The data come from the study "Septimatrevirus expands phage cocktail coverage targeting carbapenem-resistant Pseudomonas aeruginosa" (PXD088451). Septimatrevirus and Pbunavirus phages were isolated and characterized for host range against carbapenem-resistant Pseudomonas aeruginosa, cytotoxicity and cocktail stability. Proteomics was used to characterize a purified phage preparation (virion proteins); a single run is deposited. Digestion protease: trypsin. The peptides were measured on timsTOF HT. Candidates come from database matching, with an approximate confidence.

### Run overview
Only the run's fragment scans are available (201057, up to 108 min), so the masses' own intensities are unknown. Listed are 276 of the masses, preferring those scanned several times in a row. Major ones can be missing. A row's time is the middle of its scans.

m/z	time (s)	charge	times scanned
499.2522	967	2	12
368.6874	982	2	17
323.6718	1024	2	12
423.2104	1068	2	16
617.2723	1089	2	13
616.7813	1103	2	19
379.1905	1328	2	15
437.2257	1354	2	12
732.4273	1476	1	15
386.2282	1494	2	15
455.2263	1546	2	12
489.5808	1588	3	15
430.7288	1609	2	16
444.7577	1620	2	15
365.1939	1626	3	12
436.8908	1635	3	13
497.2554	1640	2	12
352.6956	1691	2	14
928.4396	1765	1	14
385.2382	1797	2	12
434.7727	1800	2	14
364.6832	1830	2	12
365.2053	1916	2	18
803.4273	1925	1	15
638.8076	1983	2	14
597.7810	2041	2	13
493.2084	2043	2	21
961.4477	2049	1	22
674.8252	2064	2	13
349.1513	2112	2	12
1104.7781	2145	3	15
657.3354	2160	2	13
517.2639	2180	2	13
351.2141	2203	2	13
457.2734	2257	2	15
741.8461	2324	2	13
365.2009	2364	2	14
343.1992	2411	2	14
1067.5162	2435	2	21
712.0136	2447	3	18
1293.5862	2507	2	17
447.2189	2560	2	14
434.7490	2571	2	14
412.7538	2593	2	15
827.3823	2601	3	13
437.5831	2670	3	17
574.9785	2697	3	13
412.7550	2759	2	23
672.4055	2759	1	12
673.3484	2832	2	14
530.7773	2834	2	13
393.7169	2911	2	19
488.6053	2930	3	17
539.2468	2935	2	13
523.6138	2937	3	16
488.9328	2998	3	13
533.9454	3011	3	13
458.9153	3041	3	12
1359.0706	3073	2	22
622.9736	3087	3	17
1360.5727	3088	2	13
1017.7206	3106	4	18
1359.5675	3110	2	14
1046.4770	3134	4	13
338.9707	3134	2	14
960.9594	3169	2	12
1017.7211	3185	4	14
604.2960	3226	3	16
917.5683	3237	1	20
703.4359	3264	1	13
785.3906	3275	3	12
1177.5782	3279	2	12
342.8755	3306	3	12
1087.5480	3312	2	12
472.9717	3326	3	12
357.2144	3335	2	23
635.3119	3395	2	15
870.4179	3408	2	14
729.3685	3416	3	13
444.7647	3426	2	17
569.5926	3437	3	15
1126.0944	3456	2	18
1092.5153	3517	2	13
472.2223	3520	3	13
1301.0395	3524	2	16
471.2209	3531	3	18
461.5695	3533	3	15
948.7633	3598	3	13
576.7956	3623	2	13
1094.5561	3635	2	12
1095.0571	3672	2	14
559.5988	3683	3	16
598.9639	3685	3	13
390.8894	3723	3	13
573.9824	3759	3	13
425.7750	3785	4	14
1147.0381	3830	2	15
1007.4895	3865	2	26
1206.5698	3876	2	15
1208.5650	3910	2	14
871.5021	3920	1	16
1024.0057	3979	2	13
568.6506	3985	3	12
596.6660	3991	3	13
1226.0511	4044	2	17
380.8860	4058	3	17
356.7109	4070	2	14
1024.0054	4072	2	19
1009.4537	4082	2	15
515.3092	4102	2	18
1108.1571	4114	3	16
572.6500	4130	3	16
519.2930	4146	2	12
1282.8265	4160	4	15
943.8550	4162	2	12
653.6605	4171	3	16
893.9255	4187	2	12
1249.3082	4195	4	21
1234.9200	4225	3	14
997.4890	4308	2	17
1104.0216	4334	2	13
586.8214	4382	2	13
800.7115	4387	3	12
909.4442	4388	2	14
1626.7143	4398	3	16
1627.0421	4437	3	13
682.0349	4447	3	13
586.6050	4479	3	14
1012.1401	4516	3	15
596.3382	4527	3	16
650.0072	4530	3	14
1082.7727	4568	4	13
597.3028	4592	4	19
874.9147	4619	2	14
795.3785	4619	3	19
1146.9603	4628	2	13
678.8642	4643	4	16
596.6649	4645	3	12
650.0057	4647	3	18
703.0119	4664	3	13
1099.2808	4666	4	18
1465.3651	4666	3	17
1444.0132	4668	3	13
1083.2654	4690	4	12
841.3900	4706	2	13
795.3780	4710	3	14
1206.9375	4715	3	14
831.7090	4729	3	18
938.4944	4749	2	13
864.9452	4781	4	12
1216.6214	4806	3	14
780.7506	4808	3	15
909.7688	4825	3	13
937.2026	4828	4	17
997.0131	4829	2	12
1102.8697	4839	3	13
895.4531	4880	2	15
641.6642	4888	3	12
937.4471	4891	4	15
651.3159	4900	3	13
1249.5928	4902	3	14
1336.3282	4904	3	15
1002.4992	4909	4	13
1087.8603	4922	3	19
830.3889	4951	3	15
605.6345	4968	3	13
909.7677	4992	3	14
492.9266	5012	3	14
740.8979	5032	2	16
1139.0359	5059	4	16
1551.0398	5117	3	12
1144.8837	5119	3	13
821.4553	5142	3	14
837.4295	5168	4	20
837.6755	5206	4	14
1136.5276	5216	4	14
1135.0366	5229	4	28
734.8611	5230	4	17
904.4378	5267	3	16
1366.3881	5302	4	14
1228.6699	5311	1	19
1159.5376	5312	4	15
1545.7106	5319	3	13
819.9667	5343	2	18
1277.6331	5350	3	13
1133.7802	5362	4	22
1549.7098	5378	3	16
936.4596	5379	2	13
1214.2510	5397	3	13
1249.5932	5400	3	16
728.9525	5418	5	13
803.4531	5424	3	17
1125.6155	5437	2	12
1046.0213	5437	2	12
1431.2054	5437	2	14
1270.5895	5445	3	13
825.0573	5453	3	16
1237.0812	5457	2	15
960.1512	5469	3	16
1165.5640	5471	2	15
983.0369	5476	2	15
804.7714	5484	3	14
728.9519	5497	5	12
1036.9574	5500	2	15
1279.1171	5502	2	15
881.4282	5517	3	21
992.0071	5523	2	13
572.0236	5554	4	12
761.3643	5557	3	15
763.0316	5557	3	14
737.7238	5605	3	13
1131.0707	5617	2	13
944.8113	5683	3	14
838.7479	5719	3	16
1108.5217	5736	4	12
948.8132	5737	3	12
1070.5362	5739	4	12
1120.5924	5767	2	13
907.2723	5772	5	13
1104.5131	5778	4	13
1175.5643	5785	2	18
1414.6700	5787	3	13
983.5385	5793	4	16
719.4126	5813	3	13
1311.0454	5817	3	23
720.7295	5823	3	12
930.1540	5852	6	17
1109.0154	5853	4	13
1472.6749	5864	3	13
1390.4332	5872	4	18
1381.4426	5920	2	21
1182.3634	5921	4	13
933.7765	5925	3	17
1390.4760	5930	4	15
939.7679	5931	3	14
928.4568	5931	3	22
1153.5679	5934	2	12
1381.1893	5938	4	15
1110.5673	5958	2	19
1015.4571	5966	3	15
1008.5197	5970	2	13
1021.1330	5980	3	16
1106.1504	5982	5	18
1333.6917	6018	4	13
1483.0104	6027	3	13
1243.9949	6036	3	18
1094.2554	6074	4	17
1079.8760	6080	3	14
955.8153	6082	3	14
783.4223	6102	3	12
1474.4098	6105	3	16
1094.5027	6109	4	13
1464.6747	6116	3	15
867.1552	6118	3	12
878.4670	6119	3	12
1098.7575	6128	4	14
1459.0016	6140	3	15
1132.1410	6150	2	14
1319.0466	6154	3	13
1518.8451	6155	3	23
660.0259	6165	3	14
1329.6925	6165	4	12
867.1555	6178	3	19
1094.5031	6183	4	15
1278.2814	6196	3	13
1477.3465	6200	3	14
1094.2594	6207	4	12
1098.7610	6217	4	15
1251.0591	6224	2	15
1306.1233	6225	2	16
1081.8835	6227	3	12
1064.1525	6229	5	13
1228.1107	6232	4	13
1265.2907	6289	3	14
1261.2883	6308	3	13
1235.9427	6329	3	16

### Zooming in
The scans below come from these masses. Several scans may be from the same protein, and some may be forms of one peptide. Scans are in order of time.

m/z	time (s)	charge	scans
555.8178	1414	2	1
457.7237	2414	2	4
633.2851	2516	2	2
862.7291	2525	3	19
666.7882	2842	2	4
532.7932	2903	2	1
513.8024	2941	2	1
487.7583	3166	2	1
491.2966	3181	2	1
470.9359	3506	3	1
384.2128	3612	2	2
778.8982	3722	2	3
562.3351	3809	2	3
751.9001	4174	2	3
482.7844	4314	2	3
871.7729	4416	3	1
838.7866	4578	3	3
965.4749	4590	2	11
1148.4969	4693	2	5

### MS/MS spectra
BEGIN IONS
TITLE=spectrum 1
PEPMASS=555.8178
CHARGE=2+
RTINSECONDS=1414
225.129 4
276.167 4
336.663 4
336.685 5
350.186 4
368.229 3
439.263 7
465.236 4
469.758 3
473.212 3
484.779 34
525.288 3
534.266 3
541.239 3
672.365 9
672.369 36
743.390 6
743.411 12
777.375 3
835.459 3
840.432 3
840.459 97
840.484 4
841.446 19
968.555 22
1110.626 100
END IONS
Peptide: AAKPAPAVETR (near certain, 99%)
Peak assignments: y2 (276.167), y6 2+ (336.685), b4 (368.229), b5 (439.263), y9 2+ (484.779), y6 (672.369), y7 (743.411), b9 (835.459), y8 (840.459), y9 (968.555), prec (1110.626)

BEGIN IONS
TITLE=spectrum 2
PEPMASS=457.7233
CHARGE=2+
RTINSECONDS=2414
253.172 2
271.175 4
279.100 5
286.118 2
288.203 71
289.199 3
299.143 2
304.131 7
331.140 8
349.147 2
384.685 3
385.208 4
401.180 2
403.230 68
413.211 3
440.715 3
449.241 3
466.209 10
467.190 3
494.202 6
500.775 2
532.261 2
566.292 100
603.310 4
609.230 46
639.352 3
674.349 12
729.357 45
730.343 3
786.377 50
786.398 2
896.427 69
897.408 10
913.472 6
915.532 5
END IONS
Peptide: QGYYDIR (near certain, 99%)
Peak assignments: y2-NH3 (271.175), int YD (279.100), y2 (288.203), b3-H2O (331.140), b3 (349.147), y6-H2O 2+ (384.685), y3 (403.230), b4-H2O (494.202), y4 (566.292), b5-H2O (609.230), y5 (729.357), y6 (786.377)

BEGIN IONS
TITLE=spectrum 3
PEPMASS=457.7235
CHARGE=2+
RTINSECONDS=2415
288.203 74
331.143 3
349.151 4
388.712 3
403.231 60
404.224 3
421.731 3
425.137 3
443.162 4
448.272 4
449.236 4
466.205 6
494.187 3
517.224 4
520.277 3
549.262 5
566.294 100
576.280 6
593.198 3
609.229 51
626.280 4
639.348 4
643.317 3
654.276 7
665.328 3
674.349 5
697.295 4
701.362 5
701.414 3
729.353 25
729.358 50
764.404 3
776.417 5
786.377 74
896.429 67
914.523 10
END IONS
The same precursor as scan 2 and at about the same time. Shared peaks include scan 2's b3, y2, y3, y4, y5 and y6.
Peptide: QGYYDIR (near certain, 99%)
Peak assignments: y2 (288.203), b3-H2O (331.143), b3 (349.151), y3 (403.231), y4-NH3 (549.262), y4 (566.294), b5-H2O (609.229), y5 (729.358), y6 (786.377)

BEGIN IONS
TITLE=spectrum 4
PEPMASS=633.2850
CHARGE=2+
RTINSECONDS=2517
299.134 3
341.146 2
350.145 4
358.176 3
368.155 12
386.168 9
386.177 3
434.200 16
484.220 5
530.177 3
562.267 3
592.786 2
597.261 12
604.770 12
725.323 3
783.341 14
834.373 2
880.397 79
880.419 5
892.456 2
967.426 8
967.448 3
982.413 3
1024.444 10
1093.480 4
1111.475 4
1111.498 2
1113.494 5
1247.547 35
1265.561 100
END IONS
Peptide: no reliable match

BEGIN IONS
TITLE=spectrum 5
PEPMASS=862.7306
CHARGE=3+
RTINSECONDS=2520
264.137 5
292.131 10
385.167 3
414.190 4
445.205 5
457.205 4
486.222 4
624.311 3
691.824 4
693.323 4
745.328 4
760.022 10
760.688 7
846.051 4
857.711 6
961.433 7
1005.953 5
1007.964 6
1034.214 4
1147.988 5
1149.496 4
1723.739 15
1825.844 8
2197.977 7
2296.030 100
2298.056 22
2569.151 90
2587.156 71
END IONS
Peptide: unidentified

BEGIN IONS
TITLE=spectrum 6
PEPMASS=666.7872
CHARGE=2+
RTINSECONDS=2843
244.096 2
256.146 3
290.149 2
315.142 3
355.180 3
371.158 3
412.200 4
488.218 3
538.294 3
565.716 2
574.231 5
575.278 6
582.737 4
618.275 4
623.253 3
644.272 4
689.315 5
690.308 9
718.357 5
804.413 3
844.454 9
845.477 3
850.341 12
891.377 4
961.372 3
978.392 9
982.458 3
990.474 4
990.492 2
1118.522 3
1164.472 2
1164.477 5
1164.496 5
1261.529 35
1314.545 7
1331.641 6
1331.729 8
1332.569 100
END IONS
Peptide: APWQC(+57.02)DGIDDR (near certain, 99%)
Peak assignments: y2 (290.149), b3 (355.180), int PWQ (412.200), y9-NH3 2+ (574.231), y5 (575.278), y9 2+ (582.737), y6 (690.308), y7 (850.341), y8-NH3 (961.372), y8 (978.392), y9 (1164.472), y10 (1261.529), prec (1332.569)

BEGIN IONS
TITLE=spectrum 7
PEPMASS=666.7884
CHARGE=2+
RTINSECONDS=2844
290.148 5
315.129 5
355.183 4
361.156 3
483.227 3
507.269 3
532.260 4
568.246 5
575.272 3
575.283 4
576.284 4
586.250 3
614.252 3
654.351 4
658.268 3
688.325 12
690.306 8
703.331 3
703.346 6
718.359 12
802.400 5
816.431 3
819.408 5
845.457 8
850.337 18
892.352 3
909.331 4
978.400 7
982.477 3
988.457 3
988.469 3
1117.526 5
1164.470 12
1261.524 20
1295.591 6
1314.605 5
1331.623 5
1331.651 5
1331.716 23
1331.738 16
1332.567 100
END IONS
The same precursor as scan 6 and at about the same time. Shared peaks include scan 6's b3, y2, y5, y6, y7, y8, y9 and y10.
Peptide: APWQC(+57.02)DGIDDR (near certain, 99%)
Peak assignments: y2 (290.148), b3 (355.183), b4 (483.227), y5 (575.283), prec-NH3 2+ (658.268), y6 (690.306), y7 (850.337), y8 (978.400), y9 (1164.470), y10 (1261.524), prec (1332.567)

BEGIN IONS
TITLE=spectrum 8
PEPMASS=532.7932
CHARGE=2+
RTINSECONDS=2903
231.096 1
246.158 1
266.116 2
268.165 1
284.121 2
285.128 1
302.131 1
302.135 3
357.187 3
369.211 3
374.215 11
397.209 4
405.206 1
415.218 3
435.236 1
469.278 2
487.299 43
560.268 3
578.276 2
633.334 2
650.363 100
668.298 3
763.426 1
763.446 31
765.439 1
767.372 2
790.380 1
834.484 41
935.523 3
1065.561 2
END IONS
Peptide: ETALYLQAR (near certain, 99%)
Peak assignments: b2 (231.096), y2 (246.158), b3-H2O (284.121), b3 (302.135), y3-NH3 (357.187), y3 (374.215), b4-H2O (397.209), b4 (415.218), y4 (487.299), b5-H2O (560.268), b5 (578.276), y5-NH3 (633.334), y5 (650.363), y6 (763.446), y7 (834.484), y8 (935.523)

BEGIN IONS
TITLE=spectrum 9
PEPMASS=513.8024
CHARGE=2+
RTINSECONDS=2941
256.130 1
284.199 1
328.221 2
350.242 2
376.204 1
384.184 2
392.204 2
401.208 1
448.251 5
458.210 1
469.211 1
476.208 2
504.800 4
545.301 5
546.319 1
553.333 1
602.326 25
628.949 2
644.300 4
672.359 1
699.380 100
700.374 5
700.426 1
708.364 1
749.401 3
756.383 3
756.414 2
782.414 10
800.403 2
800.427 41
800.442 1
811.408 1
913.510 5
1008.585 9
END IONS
Peptide: ILTPGGIAER (near certain, 99%)
Peak assignments: int TPG (256.130), b3 (328.221), y8-NH3 2+ (392.204), y9-H2O 2+ (448.251), prec-H2O 2+ (504.800), y5 (545.301), y6 (602.326), y7 (699.380), y8-H2O (782.414), y8 (800.427), y9 (913.510)

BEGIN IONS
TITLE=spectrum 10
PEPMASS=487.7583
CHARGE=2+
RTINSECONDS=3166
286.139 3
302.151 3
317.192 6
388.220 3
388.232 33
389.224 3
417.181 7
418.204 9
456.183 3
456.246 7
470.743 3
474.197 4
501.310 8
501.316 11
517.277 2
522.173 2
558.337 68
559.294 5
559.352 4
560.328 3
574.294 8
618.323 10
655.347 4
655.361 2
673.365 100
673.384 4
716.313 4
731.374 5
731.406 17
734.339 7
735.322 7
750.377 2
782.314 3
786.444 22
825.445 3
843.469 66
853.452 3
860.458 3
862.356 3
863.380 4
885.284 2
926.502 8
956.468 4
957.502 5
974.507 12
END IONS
Peptide: MGLDGIAAAR (near certain, 99%)
Peak assignments: int GLD (286.139), b3 (302.151), y3 (317.192), y4 (388.232), b4 (417.181), b5-H2O (456.183), b5 (474.197), y5 (501.316), y6 (558.337), y7-H2O (655.347), y7 (673.365), y8 (786.444), y9-H2O (825.445), y9 (843.469), prec (974.507)

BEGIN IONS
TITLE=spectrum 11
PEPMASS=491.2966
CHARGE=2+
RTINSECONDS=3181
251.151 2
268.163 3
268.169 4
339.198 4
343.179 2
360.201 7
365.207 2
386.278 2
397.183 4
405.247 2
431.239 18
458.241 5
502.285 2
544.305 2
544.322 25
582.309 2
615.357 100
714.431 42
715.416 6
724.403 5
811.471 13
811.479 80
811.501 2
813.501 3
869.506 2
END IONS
Peptide: GIPVALANAR (near certain, 99%)
Peak assignments: b3 (268.163), y3-NH3 (343.179), y3 (360.201), y4 (431.239), y5 (544.322), y6 (615.357), y7 (714.431), y8 (811.479)

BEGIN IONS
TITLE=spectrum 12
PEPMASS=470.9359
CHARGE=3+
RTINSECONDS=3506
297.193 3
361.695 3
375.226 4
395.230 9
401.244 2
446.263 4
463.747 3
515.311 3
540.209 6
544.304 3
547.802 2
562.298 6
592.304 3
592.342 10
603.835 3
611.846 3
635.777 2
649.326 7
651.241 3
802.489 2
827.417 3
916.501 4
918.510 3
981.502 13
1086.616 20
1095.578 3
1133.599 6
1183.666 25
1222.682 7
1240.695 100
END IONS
Peptide: GLGPGLDGK(+57.02)LADIK (likely, 70%)
Peak assignments: y3 (375.226), y11 3+ (395.230), y7 2+ (401.244), y4 (446.263), y9 2+ (515.311), b7-H2O (592.304), y11 2+ (592.342), y12-H2O 2+ (611.846), b8-H2O (649.326), y8 (916.501), y10 (1086.616), b12-H2O (1133.599), y11 (1183.666), y12-H2O (1222.682), y12 (1240.695)

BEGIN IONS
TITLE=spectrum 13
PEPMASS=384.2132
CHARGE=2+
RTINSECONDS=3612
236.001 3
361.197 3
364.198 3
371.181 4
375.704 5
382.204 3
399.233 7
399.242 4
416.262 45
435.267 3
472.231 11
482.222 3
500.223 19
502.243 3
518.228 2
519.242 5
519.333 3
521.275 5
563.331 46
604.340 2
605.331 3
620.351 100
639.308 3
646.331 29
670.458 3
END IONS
Peptide: FGFGALR (very likely, 90%)
Peak assignments: prec-NH3 2+ (375.704), y4-NH3 (399.233), y4 (416.262), y5 (563.331), y6 (620.351)

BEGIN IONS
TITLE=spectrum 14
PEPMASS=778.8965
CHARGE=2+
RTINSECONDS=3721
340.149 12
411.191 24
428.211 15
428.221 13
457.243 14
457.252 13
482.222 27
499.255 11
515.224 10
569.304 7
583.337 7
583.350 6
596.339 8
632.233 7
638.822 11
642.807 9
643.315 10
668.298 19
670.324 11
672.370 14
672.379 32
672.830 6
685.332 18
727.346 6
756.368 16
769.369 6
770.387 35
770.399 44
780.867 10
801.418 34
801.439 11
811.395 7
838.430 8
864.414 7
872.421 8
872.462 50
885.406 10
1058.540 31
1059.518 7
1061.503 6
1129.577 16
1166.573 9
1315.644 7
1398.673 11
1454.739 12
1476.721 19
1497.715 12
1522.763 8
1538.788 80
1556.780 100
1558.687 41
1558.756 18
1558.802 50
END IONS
Peptide: QLDAAWAEGQAGALR (very likely, 90%)
Peak assignments: b3-NH3 (340.149), b4-NH3 (411.191), b4 (428.211), y9-NH3 2+ (428.221), b5-NH3 (482.222), b5 (499.255), b6-NH3 (668.298), y7 (672.379), b6 (685.332), b7 (756.368), prec-NH3 2+ (770.387), y8 (801.418), y9 (872.462), b8 (885.406), y10 (1058.540), y11 (1129.577), y13 (1315.644), prec (1556.780)

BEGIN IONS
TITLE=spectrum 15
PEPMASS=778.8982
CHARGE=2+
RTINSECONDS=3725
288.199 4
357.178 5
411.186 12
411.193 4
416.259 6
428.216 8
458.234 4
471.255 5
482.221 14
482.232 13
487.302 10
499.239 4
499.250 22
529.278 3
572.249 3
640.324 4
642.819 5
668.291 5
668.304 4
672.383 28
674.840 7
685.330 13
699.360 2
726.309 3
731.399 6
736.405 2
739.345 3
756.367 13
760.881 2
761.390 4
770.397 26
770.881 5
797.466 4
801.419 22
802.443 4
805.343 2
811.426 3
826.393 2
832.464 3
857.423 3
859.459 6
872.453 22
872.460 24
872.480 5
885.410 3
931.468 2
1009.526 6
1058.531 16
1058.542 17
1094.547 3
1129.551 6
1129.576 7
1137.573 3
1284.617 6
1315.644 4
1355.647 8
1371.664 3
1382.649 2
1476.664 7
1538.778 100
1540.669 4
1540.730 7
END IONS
Same precursor as scan 14 and at about the same time. Shared peaks include scan 14's b7, b8, y7, y8, y9, y10, y11 and y13.
Peptide: QLDAAWAEGQAGALR (near certain, 99%)
Peak assignments: y2 (288.199), b3 (357.178), b4-NH3 (411.186), y4 (416.259), b4 (428.216), a5 (471.255), b5-NH3 (482.221), y5 (487.302), b5 (499.250), b6-NH3 (668.304), y7 (672.383), b6 (685.330), b7-NH3 (739.345), b7 (756.367), y8 (801.419), y9 (872.460), b8 (885.410), y10 (1058.542), y11 (1129.576), y13 (1315.644), b14 (1382.649)

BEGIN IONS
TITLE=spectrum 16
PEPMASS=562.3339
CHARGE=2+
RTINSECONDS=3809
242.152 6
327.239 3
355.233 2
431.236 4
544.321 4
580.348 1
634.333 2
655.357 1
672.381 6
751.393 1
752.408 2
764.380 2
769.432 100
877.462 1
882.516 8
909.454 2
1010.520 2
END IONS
Peptide: AGLLPQLGAGAR (very likely, 90%)
Peak assignments: b3 (242.152), a4 (327.239), b4 (355.233), y5 (431.236), y6 (544.321), b6 (580.348), y7-NH3 (655.357), y7 (672.381), y8-NH3 (752.408), y8 (769.432), y9 (882.516)

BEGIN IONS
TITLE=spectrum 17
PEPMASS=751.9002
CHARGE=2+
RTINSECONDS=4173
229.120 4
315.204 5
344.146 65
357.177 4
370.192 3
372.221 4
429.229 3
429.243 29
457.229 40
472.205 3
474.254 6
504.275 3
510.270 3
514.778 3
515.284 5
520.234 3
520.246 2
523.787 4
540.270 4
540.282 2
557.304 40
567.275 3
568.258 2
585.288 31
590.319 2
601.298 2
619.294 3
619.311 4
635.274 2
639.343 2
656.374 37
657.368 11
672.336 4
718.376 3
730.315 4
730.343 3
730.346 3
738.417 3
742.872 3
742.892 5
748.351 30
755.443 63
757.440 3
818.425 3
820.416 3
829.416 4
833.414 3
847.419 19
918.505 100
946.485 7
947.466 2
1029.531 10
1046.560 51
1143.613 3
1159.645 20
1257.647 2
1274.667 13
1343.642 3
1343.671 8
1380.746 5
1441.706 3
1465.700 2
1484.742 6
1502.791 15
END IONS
Peptide: DLDLQYVVQGGPAK (near certain, 99%)
Peak assignments: b2 (229.120), y3 (315.204), b3 (344.146), int DLQ (357.177), y4 (372.221), y5 (429.243), b4 (457.229), y10 2+ (523.787), y6-NH3 (540.282), y6 (557.304), b5-H2O (567.275), b5-NH3 (568.258), b5 (585.288), y7-NH3 (639.343), y7 (656.374), b6-H2O (730.343), y8-NH3 (738.417), prec-H2O 2+ (742.892), b6 (748.351), y8 (755.443), b7-H2O (829.416), b7 (847.419), y9 (918.505), b8 (946.485), y10-NH3 (1029.531), y10 (1046.560), y11 (1159.645), y12-NH3 (1257.647), y12 (1274.667), prec (1502.791)

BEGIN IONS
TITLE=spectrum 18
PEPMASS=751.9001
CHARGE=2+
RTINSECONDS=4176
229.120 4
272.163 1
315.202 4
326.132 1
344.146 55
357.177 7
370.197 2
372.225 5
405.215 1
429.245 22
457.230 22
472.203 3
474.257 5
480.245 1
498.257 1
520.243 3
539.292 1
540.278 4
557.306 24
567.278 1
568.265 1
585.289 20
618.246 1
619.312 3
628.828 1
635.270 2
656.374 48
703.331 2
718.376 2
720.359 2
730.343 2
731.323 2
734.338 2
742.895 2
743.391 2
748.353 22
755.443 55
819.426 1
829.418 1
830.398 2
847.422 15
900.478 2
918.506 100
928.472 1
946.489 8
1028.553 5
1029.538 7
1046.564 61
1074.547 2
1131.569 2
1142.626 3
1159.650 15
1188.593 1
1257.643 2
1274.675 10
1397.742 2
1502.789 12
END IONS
Same precursor as scan 17 and at about the same time. The peaks in common include that scan's y5, y6, y7, y8, y9, y10, y11 and y12.
Peptide: DLDLQYVVQGGPAK (near certain, 99%)
Peak assignments: b2 (229.120), y3 (315.202), b3-H2O (326.132), b3 (344.146), int DLQ (357.177), y4 (372.225), int LQY (405.215), y5 (429.245), b4 (457.230), int DLQY (520.243), y6-NH3 (540.278), y6 (557.306), b5-H2O (567.278), b5-NH3 (568.265), b5 (585.289), y7 (656.374), a6 (720.359), b6-H2O (730.343), b6-NH3 (731.323), prec-H2O 2+ (742.895), prec-NH3 2+ (743.391), b6 (748.353), y8 (755.443), a7 (819.426), b7-H2O (829.418), b7-NH3 (830.398), b7 (847.422), y9 (918.506), b8-H2O (928.472), b8 (946.489), y10-NH3 (1029.538), y10 (1046.564), b9 (1074.547), b10 (1131.569), y11-NH3 (1142.626), y11 (1159.650), b11 (1188.593), y12-NH3 (1257.643), y12 (1274.675), prec (1502.789)

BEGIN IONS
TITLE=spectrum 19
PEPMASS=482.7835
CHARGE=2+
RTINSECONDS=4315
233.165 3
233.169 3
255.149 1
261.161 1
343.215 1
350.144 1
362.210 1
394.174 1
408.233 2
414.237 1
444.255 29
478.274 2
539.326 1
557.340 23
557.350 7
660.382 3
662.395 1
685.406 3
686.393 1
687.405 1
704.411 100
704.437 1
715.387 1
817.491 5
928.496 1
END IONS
Peptide: FIFLTAPR (near certain, 99%)
Peak assignments: a2 (233.165), y2-NH3 (255.149), b2 (261.161), y3 (343.215), int FLT (362.210), b3 (408.233), y4 (444.255), y5-H2O (539.326), y5 (557.340), y6-H2O (686.393), y6 (704.411), y7 (817.491)

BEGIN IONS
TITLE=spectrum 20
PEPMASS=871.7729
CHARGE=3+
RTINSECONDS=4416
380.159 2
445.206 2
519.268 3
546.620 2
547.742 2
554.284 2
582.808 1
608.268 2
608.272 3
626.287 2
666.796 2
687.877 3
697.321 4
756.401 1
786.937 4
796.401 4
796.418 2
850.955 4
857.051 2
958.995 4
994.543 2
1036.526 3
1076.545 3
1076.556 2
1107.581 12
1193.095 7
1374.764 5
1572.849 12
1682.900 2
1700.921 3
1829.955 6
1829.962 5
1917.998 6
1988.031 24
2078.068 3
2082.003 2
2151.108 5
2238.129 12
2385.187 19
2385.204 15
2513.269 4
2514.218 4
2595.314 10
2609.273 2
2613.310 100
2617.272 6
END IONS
Peptide: VEFSYASEQPTPLKPSSYQWIR (near certain, 99%)
Peak assignments: b4-H2O (445.206), y9 2+ (582.808), b5-H2O (608.272), b5 (626.287), y11 2+ (687.877), b6 (697.321), y13 2+ (786.937), y14 2+ (850.955), y16 2+ (958.995), y8 (1036.526), y20 2+ (1193.095), y11 (1374.764), y13 (1572.849), y14-H2O (1682.900), y14 (1700.921), y15 (1829.955), y17 (1988.031), y18 (2151.108), y19 (2238.129), y20 (2385.187), y21 (2514.218), prec (2613.310)

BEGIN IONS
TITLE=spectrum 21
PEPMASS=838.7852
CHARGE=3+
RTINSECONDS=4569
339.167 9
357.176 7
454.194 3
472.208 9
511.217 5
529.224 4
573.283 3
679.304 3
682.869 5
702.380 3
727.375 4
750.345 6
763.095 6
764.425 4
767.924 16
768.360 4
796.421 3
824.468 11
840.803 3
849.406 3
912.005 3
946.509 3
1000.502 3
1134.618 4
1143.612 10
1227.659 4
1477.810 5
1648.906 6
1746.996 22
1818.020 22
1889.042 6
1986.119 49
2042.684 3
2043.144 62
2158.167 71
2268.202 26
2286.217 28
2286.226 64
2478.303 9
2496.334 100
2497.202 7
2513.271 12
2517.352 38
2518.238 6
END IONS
Peptide: EVQDGPAAVIGLRPGDVITHLDNK (near certain, 99%)
Peak assignments: b3-H2O (339.167), b3 (357.176), b4-H2O (454.194), b4 (472.208), b5-H2O (511.217), b5 (529.224), b7-H2O (679.304), y12 2+ (682.869), b14 2+ (702.380), y6 (727.375), b8-H2O (750.345), y14 2+ (767.924), b8 (768.360), y15 2+ (824.468), b9-H2O (849.406), y22-H2O 2+ (1134.618), y22 2+ (1143.612), y13 (1477.810), y16 (1746.996), y17 (1818.020), b19 (1889.042), y19 (1986.119), y20 (2043.144), y21 (2158.167), y22-H2O (2268.202), y22 (2286.217)

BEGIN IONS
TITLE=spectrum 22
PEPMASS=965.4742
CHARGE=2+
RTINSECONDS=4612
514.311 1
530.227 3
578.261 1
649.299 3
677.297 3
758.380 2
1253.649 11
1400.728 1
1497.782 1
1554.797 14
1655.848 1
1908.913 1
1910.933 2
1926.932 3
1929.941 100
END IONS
Peptide: unidentified

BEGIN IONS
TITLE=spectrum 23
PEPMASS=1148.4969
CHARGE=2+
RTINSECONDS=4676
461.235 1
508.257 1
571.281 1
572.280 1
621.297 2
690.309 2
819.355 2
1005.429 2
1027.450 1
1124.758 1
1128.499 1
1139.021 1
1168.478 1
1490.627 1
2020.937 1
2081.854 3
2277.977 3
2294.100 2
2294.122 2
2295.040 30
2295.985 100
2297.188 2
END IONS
Peptide: LTGYWDAGYTYWEGGDEGAGK (very likely, 90%)
Peak assignments: y5 (461.235), b5 (621.297), y8 (690.309), y9 (819.355), y10 (1005.429), b9 (1027.450), b10 (1128.499), y11 (1168.478), y19 (2081.854), prec (2295.985)

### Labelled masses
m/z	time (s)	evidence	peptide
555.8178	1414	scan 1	AAKPAPAVETR
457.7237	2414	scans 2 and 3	QGYYDIR
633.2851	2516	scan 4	not assigned
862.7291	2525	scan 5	not assigned
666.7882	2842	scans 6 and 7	APWQC(+57.02)DGIDDR
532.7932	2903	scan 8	ETALYLQAR
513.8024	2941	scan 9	ILTPGGIAER
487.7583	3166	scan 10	MGLDGIAAAR
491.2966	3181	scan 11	GIPVALANAR
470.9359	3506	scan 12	GLGPGLDGK(+57.02)LADIK (uncertain)
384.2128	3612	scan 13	FGFGALR
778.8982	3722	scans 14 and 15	QLDAAWAEGQAGALR
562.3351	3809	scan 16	AGLLPQLGAGAR
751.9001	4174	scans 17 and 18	DLDLQYVVQGGPAK
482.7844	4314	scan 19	FIFLTAPR
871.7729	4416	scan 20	VEFSYASEQPTPLKPSSYQWIR
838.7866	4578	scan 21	EVQDGPAAVIGLRPGDVITHLDNK
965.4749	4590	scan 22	not assigned
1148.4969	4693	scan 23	LTGYWDAGYTYWEGGDEGAGK